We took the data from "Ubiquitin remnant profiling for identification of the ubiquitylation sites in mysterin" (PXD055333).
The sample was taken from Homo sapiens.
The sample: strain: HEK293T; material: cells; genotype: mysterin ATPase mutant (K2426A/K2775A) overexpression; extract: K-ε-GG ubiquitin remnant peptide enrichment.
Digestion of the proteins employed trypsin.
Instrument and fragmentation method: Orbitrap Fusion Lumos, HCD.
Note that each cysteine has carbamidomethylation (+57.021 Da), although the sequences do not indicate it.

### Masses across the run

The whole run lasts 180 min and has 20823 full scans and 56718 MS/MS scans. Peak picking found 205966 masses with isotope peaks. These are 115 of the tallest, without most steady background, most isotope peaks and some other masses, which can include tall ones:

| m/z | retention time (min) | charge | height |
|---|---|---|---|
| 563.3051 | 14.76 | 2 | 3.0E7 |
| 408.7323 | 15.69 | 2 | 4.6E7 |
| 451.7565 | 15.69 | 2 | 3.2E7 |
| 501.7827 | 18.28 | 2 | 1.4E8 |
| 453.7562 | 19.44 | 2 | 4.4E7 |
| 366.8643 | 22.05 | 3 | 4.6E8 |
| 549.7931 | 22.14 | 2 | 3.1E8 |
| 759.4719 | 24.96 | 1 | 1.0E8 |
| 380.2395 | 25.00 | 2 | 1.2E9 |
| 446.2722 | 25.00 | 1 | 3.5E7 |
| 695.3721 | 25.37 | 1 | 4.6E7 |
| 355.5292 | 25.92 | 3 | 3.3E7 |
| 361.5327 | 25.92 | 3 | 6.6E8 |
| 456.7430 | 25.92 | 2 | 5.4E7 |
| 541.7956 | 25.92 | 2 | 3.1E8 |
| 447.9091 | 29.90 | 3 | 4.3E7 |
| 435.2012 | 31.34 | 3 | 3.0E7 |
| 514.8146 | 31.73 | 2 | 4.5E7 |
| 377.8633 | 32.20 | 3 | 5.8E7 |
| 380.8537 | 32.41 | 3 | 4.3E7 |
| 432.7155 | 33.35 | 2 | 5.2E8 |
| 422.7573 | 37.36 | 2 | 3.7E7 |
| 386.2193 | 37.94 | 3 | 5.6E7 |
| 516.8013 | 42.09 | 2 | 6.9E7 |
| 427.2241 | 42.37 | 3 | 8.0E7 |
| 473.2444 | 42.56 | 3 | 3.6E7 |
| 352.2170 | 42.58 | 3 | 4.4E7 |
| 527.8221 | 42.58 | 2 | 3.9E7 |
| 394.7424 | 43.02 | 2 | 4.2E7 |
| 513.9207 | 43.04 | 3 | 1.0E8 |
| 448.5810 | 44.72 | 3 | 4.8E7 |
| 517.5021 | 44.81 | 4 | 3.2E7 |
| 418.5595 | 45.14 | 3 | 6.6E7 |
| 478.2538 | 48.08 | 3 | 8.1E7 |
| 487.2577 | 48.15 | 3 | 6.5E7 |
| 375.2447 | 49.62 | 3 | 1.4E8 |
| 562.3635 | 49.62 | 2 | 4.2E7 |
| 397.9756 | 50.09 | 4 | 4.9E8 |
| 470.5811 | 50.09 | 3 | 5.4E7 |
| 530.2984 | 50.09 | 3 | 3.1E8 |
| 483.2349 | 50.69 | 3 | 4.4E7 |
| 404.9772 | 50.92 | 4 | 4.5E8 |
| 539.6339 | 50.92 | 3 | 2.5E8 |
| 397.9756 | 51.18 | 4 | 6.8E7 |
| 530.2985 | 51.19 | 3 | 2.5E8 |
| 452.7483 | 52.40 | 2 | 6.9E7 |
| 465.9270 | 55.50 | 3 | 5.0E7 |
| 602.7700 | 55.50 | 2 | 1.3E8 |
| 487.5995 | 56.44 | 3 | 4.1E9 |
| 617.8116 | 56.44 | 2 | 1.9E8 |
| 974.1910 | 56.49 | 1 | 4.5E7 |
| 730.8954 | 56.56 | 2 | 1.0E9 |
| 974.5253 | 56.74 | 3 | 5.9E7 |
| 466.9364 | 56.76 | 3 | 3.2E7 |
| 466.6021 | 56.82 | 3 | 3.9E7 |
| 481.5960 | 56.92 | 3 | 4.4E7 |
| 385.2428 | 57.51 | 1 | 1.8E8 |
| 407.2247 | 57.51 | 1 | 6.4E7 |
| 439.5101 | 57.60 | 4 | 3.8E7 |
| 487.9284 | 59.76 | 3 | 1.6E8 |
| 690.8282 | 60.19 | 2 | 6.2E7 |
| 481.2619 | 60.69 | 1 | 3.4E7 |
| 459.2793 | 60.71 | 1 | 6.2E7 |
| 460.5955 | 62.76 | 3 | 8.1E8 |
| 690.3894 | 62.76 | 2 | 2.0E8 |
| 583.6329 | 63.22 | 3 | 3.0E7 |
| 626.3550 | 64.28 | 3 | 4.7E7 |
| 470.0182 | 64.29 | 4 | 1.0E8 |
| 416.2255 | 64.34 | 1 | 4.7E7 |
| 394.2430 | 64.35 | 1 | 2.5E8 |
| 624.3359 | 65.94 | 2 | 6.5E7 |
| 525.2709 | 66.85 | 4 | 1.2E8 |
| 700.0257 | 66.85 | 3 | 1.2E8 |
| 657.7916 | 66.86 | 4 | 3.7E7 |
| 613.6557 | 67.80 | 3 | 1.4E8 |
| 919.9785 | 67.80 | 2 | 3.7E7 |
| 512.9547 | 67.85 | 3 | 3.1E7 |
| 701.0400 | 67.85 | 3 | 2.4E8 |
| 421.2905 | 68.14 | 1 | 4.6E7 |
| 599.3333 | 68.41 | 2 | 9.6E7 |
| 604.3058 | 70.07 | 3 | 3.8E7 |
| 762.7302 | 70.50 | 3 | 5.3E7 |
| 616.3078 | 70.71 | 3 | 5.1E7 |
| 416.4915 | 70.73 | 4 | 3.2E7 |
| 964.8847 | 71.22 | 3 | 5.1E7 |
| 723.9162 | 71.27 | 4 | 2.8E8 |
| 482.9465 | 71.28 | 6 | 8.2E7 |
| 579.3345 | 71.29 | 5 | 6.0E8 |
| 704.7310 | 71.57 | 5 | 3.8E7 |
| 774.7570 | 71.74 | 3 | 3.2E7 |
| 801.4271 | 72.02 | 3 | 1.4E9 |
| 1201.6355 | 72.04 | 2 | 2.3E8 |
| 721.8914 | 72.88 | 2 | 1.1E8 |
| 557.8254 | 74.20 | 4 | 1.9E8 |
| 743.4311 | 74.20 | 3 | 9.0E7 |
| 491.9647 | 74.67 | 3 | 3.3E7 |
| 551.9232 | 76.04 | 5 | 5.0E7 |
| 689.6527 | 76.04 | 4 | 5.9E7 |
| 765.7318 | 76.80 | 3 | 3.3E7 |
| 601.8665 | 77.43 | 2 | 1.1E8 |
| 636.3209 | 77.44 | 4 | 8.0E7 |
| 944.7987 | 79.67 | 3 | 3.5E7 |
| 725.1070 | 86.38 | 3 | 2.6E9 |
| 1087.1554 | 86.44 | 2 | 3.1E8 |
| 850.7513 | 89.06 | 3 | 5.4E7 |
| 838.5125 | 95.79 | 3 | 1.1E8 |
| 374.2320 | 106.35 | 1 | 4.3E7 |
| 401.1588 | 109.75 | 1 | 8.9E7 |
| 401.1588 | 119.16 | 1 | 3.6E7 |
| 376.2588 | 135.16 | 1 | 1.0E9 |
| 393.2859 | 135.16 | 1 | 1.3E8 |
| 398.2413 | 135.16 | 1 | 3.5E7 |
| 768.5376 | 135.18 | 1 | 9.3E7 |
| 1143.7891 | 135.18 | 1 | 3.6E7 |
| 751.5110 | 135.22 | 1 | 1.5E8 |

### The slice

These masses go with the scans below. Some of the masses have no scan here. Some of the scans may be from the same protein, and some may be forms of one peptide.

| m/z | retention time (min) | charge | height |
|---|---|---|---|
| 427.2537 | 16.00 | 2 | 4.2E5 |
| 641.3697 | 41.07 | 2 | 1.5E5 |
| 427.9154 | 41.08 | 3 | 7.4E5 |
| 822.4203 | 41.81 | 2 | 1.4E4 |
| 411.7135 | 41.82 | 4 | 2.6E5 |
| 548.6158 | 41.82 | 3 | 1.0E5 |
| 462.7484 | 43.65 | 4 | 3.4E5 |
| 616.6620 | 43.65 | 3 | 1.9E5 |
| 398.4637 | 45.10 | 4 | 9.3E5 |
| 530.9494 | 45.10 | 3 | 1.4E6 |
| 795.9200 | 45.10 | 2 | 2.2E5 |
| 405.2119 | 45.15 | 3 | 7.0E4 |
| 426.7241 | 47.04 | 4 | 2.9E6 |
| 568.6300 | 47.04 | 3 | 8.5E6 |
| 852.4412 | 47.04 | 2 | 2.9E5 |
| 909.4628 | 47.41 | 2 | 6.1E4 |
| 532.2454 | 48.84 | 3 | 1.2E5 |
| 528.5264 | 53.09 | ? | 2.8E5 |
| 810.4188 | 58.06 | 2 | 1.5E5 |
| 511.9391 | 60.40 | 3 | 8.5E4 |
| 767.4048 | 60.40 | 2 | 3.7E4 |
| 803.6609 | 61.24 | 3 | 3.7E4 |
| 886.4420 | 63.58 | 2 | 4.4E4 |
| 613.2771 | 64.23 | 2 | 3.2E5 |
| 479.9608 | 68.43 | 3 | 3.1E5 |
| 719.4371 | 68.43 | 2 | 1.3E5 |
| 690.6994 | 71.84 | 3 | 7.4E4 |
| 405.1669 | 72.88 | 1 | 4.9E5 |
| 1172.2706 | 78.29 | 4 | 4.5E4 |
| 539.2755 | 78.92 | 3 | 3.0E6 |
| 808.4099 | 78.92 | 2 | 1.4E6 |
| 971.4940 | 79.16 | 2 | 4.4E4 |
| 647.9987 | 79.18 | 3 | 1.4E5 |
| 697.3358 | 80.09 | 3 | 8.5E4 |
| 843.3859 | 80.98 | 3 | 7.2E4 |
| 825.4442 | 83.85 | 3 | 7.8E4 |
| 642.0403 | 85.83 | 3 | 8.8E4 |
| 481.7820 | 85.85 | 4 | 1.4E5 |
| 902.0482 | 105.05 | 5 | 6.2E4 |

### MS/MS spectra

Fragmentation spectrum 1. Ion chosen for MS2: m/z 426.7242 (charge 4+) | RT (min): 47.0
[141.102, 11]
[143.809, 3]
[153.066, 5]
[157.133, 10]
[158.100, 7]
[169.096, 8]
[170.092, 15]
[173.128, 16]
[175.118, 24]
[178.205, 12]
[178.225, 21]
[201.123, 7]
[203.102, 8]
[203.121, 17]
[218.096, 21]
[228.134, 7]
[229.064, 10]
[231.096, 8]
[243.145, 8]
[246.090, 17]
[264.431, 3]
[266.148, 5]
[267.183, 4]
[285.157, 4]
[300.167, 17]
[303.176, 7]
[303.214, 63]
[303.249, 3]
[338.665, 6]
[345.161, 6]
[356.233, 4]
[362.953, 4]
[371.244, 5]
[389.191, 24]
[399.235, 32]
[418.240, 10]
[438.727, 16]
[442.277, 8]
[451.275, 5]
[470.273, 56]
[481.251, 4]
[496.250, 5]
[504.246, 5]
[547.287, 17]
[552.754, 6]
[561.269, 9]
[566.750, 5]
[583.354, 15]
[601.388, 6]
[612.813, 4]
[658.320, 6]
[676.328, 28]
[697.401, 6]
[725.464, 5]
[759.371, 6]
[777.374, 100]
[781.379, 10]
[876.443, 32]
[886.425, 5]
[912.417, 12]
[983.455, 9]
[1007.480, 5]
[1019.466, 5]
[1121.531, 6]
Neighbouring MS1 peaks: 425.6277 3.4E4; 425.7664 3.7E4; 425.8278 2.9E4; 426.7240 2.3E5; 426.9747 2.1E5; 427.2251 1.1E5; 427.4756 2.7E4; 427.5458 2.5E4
Annotation: 173.128 internal VT-CO | 175.118 y1+ | 201.123 internal VT | 203.102 internal TE-CO | 218.096 internal NM-CO | 228.134 internal IN | 231.096 internal TE | 246.090 internal NM | 300.167 b2+ | 303.214 y2+ | 338.665 y5++ | 345.161 internal NMV | 371.244 a3+ | 389.191 y6++ | 399.235 b3+ | 418.240 y3+ | 438.727 y7++ | 442.277 a4+ | 470.273 b4+ | 504.246 y8++ | 547.287 y4+ | 552.754 y9-NH3++ | 561.269 y9++ | 583.354 b5+ | 658.320 y5-H2O+ | 676.328 y5+ | 697.401 b6+ | 759.371 y6-H2O+ | 777.374 y6+ | 876.443 y7+ | 1007.480 y8+ | 1121.531 y9+
Peptide call: K[GG]GVAINMVTEEDKR (confidence 99%)
Source protein: Eukaryotic initiation factor 4A-I (EIF4A1, P60842)

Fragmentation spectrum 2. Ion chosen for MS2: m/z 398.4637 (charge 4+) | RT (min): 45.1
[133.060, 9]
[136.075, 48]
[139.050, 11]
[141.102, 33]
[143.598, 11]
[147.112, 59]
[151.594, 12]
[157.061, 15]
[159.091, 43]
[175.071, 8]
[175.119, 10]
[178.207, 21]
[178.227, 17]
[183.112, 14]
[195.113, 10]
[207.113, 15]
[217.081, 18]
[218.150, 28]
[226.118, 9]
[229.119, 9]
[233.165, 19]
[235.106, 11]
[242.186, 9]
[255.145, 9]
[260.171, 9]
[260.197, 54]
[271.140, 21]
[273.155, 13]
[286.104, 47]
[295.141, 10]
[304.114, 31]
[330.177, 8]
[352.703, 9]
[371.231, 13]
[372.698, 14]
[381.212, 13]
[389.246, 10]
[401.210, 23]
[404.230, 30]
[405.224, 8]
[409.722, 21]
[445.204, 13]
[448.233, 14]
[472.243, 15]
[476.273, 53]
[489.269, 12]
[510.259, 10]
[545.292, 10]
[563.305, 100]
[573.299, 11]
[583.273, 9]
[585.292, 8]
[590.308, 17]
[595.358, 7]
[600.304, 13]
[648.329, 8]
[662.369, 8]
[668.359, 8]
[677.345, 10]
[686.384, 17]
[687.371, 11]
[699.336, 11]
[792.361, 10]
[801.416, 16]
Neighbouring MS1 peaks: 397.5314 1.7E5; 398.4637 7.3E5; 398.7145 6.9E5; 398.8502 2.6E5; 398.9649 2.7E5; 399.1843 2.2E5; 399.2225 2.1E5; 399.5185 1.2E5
Annotation: 147.112 y1+ | 242.186 y2-H2O+ | 260.197 y2+ | 273.155 y5-H2O++ | 286.104 internal SSE-H2O | 304.114 internal SSE | 330.177 b2+ | 371.231 y3-H2O+ | 401.210 b6++ | 445.204 b3+ | 472.243 internal DKLD | 476.273 y4+ | 545.292 y5-H2O+ | 563.305 y5+ | 573.299 b4+ | 662.369 y6+ | 686.384 b5+ | 801.416 b6+
Peptide call: SK[GG]DKLDQVSSEIK (confidence 90%) or SKDK[GG]LDQVSSEIK (confidence 5%)
These differ only in where the modification sits.
Source protein: Very-long-chain 3-oxoacyl-CoA reductase (HSD17B12, Q53GQ0)

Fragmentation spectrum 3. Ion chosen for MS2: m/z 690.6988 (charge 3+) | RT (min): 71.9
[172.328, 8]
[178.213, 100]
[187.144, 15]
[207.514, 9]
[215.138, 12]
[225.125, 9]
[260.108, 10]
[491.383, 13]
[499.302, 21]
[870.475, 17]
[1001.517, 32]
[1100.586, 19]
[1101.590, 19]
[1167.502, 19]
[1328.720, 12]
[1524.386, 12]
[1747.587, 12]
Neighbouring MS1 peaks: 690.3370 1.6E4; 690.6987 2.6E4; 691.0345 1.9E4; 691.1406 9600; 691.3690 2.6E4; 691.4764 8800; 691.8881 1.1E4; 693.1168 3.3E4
Annotation: 225.125 b2-NH3+ | 260.108 internal MGA | 499.302 y4+ | 870.475 y6+ | 1001.517 y7+ | 1100.586 y8+ | 1101.590 y8+ isotope
Peptide call: LQEQLMGAVVMEK[GG]PNIR (confidence 90%)
Source protein: Vacuolar protein sorting-associated protein 4A (VPS4A, Q9UN37)

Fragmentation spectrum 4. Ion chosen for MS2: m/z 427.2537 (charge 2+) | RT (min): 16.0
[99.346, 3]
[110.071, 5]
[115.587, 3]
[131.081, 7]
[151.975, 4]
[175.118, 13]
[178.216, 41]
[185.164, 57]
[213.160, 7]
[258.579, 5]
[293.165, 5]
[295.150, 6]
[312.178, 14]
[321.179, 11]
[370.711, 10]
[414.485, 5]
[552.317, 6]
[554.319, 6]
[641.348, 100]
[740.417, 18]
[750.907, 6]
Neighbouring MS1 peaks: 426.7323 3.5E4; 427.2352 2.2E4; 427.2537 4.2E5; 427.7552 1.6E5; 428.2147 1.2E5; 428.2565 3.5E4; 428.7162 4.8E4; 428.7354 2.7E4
Annotation: none
Peptide call: no reliable match

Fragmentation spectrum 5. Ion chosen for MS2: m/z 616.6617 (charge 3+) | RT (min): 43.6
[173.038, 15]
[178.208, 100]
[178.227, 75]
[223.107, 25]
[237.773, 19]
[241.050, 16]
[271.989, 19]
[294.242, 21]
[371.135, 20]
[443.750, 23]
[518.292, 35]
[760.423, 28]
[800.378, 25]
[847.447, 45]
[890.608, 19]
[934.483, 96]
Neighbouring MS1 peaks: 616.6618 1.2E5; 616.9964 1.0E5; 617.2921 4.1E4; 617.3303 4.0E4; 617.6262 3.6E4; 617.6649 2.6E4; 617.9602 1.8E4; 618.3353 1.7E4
Annotation: 518.292 y3+ | 760.423 y5+ | 847.447 y6+ | 934.483 y7+
Peptide call: SKDKLDQVSSEIK[GG]EK (confidence 85%) or SKDKLDQVSSEIKEK[GG] (confidence 5%)
These differ only in where the modification sits.
Source protein: Very-long-chain 3-oxoacyl-CoA reductase (HSD17B12, Q53GQ0)

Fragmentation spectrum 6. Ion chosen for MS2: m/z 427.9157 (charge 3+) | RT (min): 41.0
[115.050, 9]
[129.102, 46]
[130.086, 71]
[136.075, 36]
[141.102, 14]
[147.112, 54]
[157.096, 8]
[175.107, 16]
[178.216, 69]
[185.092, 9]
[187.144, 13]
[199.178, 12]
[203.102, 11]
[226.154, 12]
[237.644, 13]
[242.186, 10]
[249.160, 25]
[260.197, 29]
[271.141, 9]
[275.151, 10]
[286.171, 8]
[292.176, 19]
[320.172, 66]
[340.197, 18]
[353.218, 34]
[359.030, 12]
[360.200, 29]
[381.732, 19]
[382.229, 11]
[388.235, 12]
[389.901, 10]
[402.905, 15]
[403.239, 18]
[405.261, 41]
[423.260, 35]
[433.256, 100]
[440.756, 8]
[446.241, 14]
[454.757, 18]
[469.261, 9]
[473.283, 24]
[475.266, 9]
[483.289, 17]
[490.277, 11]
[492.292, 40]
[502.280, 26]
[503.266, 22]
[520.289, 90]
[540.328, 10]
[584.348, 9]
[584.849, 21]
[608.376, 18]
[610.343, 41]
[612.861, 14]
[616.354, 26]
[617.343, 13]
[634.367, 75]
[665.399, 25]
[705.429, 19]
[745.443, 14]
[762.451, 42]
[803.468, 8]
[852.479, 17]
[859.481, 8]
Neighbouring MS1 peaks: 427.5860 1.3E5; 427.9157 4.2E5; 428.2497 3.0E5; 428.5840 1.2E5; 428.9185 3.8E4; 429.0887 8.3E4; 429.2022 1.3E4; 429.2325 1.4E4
Annotation: 129.102 y1-H2O+ | 130.086 y1-NH3+ | 136.075 imm Y | 147.112 y1+ | 157.096 internal SP-CO | 185.092 internal SP | 242.186 y2-H2O+ | 260.197 y2+ | 292.176 a2+ | 320.172 b2+ | 340.197 internal PK[GG] | 381.732 y5++ | 405.261 a3+ | 423.260 y3+ | 433.256 b3+ | 492.292 a4+ | 502.280 b4-H2O+ | 503.266 b4-NH3+ | 520.289 b4+ | 617.343 b5+ | 665.399 y4+ | 762.451 y5+ | 859.481 b6+
Peptide call: RYLSPK[GG]YIK (confidence 99%)
Source protein: Eukaryotic initiation factor 4A-I (EIF4A1, P60842)

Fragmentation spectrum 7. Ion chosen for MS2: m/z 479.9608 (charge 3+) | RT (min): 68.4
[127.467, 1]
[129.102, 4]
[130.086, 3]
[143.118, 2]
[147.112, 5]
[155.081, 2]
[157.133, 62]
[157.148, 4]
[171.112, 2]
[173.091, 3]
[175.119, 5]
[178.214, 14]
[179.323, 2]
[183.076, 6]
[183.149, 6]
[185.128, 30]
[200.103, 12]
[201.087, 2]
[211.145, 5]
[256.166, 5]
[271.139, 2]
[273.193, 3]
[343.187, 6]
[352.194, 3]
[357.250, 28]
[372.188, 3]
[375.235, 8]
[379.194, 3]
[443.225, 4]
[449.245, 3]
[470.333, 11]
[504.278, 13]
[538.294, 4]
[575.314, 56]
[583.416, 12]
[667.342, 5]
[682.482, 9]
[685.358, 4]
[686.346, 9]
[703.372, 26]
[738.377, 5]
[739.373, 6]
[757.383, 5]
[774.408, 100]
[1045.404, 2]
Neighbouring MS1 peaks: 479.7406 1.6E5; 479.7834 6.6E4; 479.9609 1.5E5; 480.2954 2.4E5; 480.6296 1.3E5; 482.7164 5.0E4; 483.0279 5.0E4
Annotation: 129.102 y1-H2O+ | 130.086 y1-NH3+ | 147.112 y1+ | 173.091 a2+ | 183.076 b2-H2O+ | 201.087 b2+ | 357.250 y3+ | 443.225 internal K[GG]EA | 470.333 y4+ | 538.294 b4-H2O+ | 583.416 y5+ | 667.342 b5-H2O+ | 682.482 y6+ | 738.377 b6-H2O+
Peptide call: EALK[GG]EAVILPIK (confidence 99%)
Source protein: Vacuolar protein sorting-associated protein 4A (VPS4A, Q9UN37) (or a close relative)

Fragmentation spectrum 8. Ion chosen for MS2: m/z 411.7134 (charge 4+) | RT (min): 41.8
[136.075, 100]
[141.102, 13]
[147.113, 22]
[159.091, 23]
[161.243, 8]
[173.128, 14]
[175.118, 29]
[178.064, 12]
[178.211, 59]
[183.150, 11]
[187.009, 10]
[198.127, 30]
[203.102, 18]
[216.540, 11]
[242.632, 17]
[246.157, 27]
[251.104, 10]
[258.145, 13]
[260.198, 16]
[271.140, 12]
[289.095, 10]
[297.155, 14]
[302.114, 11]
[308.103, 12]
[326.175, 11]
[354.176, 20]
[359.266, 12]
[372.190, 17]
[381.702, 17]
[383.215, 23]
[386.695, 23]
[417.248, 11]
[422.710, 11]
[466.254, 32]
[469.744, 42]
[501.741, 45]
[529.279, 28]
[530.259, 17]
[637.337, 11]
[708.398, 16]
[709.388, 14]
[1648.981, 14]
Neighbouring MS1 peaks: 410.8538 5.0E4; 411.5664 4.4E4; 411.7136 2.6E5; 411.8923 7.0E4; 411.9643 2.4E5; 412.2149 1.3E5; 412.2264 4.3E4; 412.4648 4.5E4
Annotation: 159.091 imm W | 175.118 y1+ | 246.157 y2+ | 326.175 b3-NH3+ | 383.215 y3+ | 386.695 y5++ | 466.254 y4-CH4SO+ | 469.744 y7-CH4SO++ | 501.741 y7++ | 529.279 b4+ | 530.259 y4+
Peptide call: KVDWLTEK[GG]M[Oxidation]HAR (confidence 99%)
Source protein: Eukaryotic initiation factor 4A-I (EIF4A1, P60842) (or a close relative)

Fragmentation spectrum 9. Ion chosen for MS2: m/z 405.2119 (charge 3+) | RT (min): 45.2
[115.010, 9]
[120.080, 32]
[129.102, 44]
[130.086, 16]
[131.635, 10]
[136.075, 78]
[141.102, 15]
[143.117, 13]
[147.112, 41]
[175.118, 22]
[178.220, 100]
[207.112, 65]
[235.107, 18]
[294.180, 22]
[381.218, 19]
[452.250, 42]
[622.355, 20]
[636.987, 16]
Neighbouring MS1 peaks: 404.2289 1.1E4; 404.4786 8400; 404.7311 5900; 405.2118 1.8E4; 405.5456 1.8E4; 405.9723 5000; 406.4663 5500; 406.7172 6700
Annotation: 120.080 imm F | 129.102 y1-H2O+ | 130.086 y1-NH3+ | 136.075 imm Y | 147.112 y1+ | 207.112 a2+ | 235.107 b2+ | 294.180 y2+ | 452.250 y4+ | 622.355 y6+
Peptide call: AYDK[GG]AVASFK (confidence 99%)
Source protein: Survival motor neuron protein (SMN1, Q16637)

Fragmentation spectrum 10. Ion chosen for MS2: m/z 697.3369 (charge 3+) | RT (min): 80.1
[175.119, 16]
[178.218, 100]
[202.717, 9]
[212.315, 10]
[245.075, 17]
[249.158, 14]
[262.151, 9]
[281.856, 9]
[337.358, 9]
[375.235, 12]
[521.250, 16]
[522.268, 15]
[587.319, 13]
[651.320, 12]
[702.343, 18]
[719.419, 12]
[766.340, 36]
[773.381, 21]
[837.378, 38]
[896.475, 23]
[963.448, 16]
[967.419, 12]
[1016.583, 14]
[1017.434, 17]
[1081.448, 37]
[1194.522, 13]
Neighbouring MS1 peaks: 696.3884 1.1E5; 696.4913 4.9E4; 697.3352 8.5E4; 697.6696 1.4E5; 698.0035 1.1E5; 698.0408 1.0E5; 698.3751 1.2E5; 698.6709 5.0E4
Annotation: 175.119 y1+ | 245.075 internal DE | 249.158 a2+ | 262.151 y2+ | 375.235 y3+ | 522.268 y4+ | 587.319 y5-CH4SO+ | 651.320 y5+ | 702.343 y6-CH4SO+ | 766.340 y6+ | 773.381 y7-CH4SO+ | 837.378 y7+ | 896.475 b6+ | 1081.448 y9+ | 1194.522 y10+
Peptide call: YIK[GG]MFVLDEADEM[Oxidation]LSR (confidence 99%)
Source protein: Eukaryotic initiation factor 4A-I (EIF4A1, P60842)

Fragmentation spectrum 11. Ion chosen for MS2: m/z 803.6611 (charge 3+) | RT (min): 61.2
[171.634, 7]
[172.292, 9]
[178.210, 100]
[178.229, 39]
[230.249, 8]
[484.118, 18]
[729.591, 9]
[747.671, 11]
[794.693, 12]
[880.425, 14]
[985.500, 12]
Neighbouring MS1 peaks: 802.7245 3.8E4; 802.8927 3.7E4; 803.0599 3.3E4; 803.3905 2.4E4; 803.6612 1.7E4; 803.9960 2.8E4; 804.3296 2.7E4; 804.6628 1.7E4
Annotation: 880.425 y8+
Peptide call: [Acetyl]-M[Oxidation]DGEEK[GG]TYGGCEGPDAMYVK (confidence 55%)
Source protein: Elongin-C (ELOC, Q15369), if the peptide is right

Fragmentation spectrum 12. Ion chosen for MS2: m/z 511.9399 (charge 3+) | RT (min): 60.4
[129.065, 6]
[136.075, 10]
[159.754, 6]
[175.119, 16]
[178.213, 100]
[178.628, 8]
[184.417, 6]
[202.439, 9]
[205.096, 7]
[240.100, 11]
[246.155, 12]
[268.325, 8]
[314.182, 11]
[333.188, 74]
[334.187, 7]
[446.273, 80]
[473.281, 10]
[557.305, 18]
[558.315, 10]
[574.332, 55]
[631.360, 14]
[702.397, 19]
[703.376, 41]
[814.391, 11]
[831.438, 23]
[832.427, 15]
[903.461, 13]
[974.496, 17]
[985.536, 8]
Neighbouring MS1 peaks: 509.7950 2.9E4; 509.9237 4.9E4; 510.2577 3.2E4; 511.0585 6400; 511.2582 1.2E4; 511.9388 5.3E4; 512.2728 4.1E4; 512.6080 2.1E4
Annotation: 175.119 y1+ | 205.096 b2+ | 246.155 y2+ | 314.182 internal K[GG]A | 333.188 y3+ | 446.273 y4+ | 557.305 y5-NH3+ | 574.332 y5+ | 631.360 b5+ | 702.397 b6+ | 703.376 y6+ | 814.391 y7-H2O+ | 831.438 b7+ | 832.427 y7+ | 903.461 y8+ | 974.496 y9+
Peptide call: FGIK[GG]AAEEQLSAR (confidence 99%)
Source protein: HAUS augmin-like complex subunit 1 (HAUS1, Q96CS2)

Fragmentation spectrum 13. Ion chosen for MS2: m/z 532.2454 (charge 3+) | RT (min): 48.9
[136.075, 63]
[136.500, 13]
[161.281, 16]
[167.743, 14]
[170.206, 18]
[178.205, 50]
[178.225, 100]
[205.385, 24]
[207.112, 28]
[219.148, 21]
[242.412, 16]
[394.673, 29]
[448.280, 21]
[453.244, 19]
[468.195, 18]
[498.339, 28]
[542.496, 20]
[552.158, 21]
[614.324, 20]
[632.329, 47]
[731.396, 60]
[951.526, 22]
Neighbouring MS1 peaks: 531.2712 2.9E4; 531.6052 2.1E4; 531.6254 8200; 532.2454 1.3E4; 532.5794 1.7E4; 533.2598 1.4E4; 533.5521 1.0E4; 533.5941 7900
Annotation: 614.324 y5-H2O+ | 632.329 y5+ | 731.396 y6+
Peptide call: NCEK[GG]SMVEQLDK (confidence 60%)
Source protein: BRCA2 and CDKN1A-interacting protein (BCCIP, Q9P287), if the peptide is right

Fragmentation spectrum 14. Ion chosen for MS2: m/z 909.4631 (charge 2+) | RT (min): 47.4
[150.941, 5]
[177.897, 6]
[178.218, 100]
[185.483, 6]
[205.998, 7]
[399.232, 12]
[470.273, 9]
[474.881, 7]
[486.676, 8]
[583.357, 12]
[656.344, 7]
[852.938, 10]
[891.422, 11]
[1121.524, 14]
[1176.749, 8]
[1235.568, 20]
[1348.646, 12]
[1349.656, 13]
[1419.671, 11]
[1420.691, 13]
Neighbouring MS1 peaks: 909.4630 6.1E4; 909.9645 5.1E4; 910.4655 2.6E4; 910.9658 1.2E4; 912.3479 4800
Annotation: 399.232 b3+ | 470.273 b4+ | 583.357 b5+ | 891.422 y6+ | 1121.524 y8+ | 1235.568 y9+ | 1348.646 y10+ | 1349.656 y10+ isotope | 1419.671 y11+
Peptide call: K[GG]GVAINMVTEEDK[GG]R (confidence 40%)
Source protein: Eukaryotic initiation factor 4A-I (EIF4A1, P60842), if the peptide is right

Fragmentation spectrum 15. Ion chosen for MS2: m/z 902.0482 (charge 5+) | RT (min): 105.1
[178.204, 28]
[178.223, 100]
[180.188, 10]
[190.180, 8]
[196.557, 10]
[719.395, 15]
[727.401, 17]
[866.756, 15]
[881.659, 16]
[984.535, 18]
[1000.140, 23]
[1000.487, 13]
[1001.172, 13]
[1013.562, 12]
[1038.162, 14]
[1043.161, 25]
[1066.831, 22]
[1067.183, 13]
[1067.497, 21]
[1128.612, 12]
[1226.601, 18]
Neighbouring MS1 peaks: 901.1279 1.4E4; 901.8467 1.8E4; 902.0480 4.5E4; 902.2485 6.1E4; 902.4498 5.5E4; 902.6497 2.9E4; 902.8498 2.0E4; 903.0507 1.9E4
Annotation: none
Peptide call: unknown

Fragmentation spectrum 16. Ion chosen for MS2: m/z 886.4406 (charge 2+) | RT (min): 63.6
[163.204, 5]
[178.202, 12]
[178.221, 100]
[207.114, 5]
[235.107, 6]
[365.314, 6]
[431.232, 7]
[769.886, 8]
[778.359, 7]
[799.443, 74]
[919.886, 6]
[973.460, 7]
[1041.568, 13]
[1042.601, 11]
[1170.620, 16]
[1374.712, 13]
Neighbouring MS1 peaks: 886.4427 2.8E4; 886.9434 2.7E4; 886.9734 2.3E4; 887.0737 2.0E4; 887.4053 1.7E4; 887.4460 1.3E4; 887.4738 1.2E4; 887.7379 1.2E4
Annotation: 207.114 a2+ | 235.107 b2+ | 431.232 y3+ | 799.443 y7+ | 1041.568 y8+ | 1170.620 y9+ | 1374.712 y11+
Peptide call: YAYGFEK[GG]PSAIQQR (confidence 90%)
Source protein: Eukaryotic initiation factor 4A-I (EIF4A1, P60842) (or a close relative)

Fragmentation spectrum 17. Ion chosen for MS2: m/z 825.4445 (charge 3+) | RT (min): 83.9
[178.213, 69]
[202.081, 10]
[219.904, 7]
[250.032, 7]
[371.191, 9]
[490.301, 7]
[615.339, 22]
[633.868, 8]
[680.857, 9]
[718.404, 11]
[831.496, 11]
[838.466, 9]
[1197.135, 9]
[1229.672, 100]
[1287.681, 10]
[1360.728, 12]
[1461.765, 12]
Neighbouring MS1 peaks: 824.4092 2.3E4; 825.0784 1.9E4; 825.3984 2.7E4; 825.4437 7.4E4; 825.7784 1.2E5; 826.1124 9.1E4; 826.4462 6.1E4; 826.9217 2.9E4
Annotation: 202.081 b2+ | 490.301 y3+ | 615.339 y10++ | 680.857 y11++ | 718.404 y5+ | 831.496 y6+ | 838.466 b8-NH3+ | 1229.672 y10+ | 1360.728 y11+ | 1461.765 y12+
Peptide call: SNTQVVLLSATMPSDVLEVTK[GG]K (confidence 85%)
Source protein: Eukaryotic initiation factor 4A-I (EIF4A1, P60842)

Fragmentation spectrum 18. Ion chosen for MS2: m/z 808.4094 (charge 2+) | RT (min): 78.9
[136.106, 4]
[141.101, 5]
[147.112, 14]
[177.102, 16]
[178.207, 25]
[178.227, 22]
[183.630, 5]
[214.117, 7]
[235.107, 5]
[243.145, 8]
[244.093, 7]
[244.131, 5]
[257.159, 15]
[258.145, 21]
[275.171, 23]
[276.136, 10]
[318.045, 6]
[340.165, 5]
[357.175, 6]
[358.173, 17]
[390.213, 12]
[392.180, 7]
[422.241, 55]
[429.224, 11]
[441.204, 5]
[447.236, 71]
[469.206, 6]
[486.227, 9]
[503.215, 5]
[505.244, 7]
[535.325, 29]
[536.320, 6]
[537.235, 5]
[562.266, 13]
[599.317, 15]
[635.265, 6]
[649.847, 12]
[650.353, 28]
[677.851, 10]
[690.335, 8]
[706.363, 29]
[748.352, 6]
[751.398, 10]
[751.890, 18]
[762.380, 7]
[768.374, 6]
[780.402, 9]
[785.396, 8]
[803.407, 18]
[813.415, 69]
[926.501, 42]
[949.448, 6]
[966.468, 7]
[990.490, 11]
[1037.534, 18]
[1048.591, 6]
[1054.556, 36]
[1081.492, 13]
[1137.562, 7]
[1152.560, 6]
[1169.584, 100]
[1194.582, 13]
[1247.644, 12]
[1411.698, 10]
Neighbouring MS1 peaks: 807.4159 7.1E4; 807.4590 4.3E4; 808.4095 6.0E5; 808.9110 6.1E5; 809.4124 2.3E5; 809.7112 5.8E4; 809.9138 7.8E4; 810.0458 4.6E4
Annotation: 147.112 y1+ | 177.102 a2+ | 244.093 internal DQ | 257.159 y2-H2O+ | 258.145 y2-NH3+ | 275.171 y2+ | 276.136 internal FQ | 357.175 internal DQI | 358.173 internal K[GG]D | 390.213 internal FK[GG] | 392.180 internal IYD | 422.241 y3+ | 429.224 b3-H2O+ | 447.236 b3+ | 505.244 internal FK[GG]D | 535.325 y4+ | 562.266 b4+ | 599.317 internal K[GG]DQI | 650.353 y5+ | 706.363 y10++ | 785.396 b6-H2O+ | 803.407 b6+ | 813.415 y6+ | 926.501 y7+ | 949.448 b7-NH3+ | 966.468 b7+ | 1037.534 y8-NH3+ | 1054.556 y8+ | 1081.492 b8+ | 1152.560 y9-NH3+ | 1169.584 y9+ | 1194.582 b9+
Peptide call: GFK[GG]DQIYDIFQK (confidence 99%)
Source protein: Eukaryotic initiation factor 4A-I (EIF4A1, P60842)

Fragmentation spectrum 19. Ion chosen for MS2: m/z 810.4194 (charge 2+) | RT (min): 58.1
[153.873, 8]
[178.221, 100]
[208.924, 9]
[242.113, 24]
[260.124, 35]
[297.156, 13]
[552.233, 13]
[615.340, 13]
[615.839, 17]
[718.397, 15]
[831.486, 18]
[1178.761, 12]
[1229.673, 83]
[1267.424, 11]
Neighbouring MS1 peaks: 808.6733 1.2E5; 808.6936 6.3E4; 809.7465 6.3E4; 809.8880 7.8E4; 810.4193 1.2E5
Relative to scan 17, the neutral mass is about 854.49 Da lighter. The peaks in common include that scan's y6+, y10+ and y10++.
Annotation: 242.113 b3-H2O+ | 260.124 b3+ | 615.340 y10++ | 615.839 y10++ isotope | 831.486 y6+ | 1229.673 y10+
Peptide call: SATMPSDVLEVTK[GG]K (confidence 80%) or SATMPSDVLEVTKK[GG] (confidence 10%)
These differ only in where the modification sits.
Source protein: Eukaryotic initiation factor 4A-I (EIF4A1, P60842)

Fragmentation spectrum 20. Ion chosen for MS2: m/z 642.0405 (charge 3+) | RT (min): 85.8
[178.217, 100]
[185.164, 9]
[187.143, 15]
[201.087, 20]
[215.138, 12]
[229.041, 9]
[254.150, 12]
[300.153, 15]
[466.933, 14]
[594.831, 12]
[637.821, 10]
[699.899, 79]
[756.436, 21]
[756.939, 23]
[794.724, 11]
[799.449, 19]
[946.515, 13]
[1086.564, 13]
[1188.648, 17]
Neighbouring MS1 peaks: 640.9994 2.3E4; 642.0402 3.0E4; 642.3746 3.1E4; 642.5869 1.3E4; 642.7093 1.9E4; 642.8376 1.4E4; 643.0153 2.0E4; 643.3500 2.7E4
Annotation: 201.087 b2+ | 300.153 b3+ | 594.831 y9++ | 699.899 y11++ | 756.436 y12++ | 756.939 y12++ isotope | 799.449 y7+ | 946.515 y8+ | 1188.648 y9+
Peptide call: EAVILPIK[GG]FPHLFTGK (confidence 90%)
Source protein: Vacuolar protein sorting-associated protein 4A (VPS4A, Q9UN37) (or a close relative)

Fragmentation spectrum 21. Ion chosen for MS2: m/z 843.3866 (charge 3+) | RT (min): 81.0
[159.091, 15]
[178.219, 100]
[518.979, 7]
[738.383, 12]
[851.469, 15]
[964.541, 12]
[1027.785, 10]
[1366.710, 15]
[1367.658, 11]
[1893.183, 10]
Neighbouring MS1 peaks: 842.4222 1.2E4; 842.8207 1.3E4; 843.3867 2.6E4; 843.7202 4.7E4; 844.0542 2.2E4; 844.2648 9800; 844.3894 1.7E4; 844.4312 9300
Annotation: 159.091 imm W | 738.383 y5+ | 851.469 y6+ | 964.541 y7+ | 1366.710 y11+
Peptide call: GTGQSDDSDIWDDTALIK[GG]AYDK (confidence 60%)
Source protein: Survival motor neuron protein (SMN1, Q16637), if the peptide is right

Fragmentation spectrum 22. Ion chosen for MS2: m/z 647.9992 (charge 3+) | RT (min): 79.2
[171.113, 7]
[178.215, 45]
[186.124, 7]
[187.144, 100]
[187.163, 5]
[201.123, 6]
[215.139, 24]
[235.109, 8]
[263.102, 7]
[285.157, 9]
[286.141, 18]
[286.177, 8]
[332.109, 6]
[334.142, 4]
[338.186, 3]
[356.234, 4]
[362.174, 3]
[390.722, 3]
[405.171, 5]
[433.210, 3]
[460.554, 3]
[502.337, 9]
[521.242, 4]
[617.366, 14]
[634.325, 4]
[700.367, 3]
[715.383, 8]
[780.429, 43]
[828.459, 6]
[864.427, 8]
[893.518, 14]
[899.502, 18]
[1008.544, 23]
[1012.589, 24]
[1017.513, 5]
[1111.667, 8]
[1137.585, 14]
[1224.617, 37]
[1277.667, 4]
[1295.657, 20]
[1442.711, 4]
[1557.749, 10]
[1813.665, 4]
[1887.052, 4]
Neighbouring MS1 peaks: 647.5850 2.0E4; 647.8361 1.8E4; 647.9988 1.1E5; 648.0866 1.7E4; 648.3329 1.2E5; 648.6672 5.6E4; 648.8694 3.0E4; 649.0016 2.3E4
Annotation: 171.113 internal AV | 187.144 a2+ | 215.139 b2+ | 235.109 internal DF-CO | 263.102 internal DF | 286.141 internal AVD | 286.177 b3+ | 332.109 internal SED | 334.142 internal DFA | 356.234 internal K[GG]I | 362.174 internal VDF | 390.722 y5++ | 433.210 internal AVDF | 502.337 y3+ | 521.242 internal YDK[GG] | 617.366 y4+ | 634.325 internal IYDK[GG] | 700.367 b7-H2O+ | 780.429 y5+ | 864.427 y14++ | 893.518 y6+ | 1008.544 y7+ | 1137.585 y8+ | 1224.617 y9+ | 1295.657 y10+ | 1442.711 y11+ | 1557.749 y12+
Peptide call: TIAVDFASEDIYDK[GG]IK (confidence 95%)
Source protein: Very-long-chain 3-oxoacyl-CoA reductase (HSD17B12, Q53GQ0)

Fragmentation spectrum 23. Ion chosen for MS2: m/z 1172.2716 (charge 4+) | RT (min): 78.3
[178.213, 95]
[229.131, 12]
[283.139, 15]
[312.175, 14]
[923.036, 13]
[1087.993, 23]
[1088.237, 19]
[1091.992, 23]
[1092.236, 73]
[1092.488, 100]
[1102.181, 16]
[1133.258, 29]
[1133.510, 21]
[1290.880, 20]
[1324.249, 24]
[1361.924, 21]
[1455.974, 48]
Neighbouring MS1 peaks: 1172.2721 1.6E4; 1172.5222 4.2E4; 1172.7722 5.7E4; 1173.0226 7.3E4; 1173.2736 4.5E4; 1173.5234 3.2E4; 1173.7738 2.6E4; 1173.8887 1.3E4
Annotation: none
Peptide call: unidentified

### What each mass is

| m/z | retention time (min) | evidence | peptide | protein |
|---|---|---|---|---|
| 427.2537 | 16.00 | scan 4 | unknown | - |
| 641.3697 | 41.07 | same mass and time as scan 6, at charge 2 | RYLSPK[GG]YIK | EIF4A1 |
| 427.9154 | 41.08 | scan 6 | RYLSPK[GG]YIK | EIF4A1 |
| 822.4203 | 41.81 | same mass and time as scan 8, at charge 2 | KVDWLTEK[GG]M[Oxidation]HAR | EIF4A1 (or a close relative) |
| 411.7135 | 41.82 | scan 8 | KVDWLTEK[GG]M[Oxidation]HAR | EIF4A1 (or a close relative) |
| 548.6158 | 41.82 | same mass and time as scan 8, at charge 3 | KVDWLTEK[GG]M[Oxidation]HAR | EIF4A1 (or a close relative) |
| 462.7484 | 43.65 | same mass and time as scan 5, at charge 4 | SKDKLDQVSSEIK[GG]EK (site uncertain) | HSD17B12 |
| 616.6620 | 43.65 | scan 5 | SKDKLDQVSSEIK[GG]EK (site uncertain) | HSD17B12 |
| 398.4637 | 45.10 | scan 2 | SK[GG]DKLDQVSSEIK (site uncertain) | HSD17B12 |
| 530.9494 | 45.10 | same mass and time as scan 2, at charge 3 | SK[GG]DKLDQVSSEIK (site uncertain) | HSD17B12 |
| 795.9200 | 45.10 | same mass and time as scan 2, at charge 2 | SK[GG]DKLDQVSSEIK (site uncertain) | HSD17B12 |
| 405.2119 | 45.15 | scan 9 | AYDK[GG]AVASFK | SMN1 |
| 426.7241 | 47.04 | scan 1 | K[GG]GVAINMVTEEDKR | EIF4A1 |
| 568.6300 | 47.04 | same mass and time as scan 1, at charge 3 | K[GG]GVAINMVTEEDKR | EIF4A1 |
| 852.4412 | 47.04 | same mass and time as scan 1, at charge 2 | K[GG]GVAINMVTEEDKR | EIF4A1 |
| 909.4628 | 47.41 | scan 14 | K[GG]GVAINMVTEEDK[GG]R (only a guess) | EIF4A1, if the peptide is right |
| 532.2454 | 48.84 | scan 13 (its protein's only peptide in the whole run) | NCEK[GG]SMVEQLDK (uncertain) | BCCIP, if the peptide is right (rests on one peptide) |
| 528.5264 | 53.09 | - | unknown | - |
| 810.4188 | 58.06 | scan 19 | SATMPSDVLEVTK[GG]K (site uncertain) | EIF4A1 |
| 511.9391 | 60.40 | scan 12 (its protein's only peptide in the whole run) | FGIK[GG]AAEEQLSAR | HAUS1 (rests on one peptide) |
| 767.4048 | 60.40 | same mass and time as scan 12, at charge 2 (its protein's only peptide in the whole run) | FGIK[GG]AAEEQLSAR | HAUS1 (rests on one peptide) |
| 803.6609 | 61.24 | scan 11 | [Acetyl]-M[Oxidation]DGEEK[GG]TYGGCEGPDAMYVK (uncertain) | ELOC, if the peptide is right |
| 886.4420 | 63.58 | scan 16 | YAYGFEK[GG]PSAIQQR | EIF4A1 (or a close relative) |
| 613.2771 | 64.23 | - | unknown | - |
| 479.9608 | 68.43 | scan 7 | EALK[GG]EAVILPIK | VPS4A (or a close relative) |
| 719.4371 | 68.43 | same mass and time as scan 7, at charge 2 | EALK[GG]EAVILPIK | VPS4A (or a close relative) |
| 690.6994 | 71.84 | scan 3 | LQEQLMGAVVMEK[GG]PNIR | VPS4A |
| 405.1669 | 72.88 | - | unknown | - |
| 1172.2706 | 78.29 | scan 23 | unknown | - |
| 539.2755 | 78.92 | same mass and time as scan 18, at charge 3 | GFK[GG]DQIYDIFQK | EIF4A1 |
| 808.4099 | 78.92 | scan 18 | GFK[GG]DQIYDIFQK | EIF4A1 |
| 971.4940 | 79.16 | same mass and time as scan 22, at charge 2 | TIAVDFASEDIYDK[GG]IK | HSD17B12 |
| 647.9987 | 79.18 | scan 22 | TIAVDFASEDIYDK[GG]IK | HSD17B12 |
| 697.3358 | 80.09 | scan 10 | YIK[GG]MFVLDEADEM[Oxidation]LSR | EIF4A1 |
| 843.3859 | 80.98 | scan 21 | GTGQSDDSDIWDDTALIK[GG]AYDK (uncertain) | SMN1, if the peptide is right |
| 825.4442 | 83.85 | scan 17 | SNTQVVLLSATMPSDVLEVTK[GG]K | EIF4A1 |
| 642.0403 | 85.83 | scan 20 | EAVILPIK[GG]FPHLFTGK | VPS4A (or a close relative) |
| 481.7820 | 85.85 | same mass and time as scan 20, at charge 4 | EAVILPIK[GG]FPHLFTGK | VPS4A (or a close relative) |
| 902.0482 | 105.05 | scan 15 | unknown | - |

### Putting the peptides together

- Scans 1, 6, 8, 10, 16, 17, 18 and 19: 8 peptides of Eukaryotic initiation factor 4A-I (EIF4A1, P60842). These scans cover residues 48-61, 169-202, 205-226, 284-295 and 369-382 of its 406 residues. 2 of the peptides could also come from a close relative. Scan 14 may belong here too.
- Scans 2, 5 and 22: 3 peptides of Very-long-chain 3-oxoacyl-CoA reductase (HSD17B12, Q53GQ0). These scans cover residues 83-97 and 104-119 of its 312 residues.
- Scans 3, 7 and 20: 3 peptides of Vacuolar protein sorting-associated protein 4A (VPS4A, Q9UN37). These scans cover residues 109-125 and 137-156 of its 437 residues. 2 of the peptides could also come from a close relative.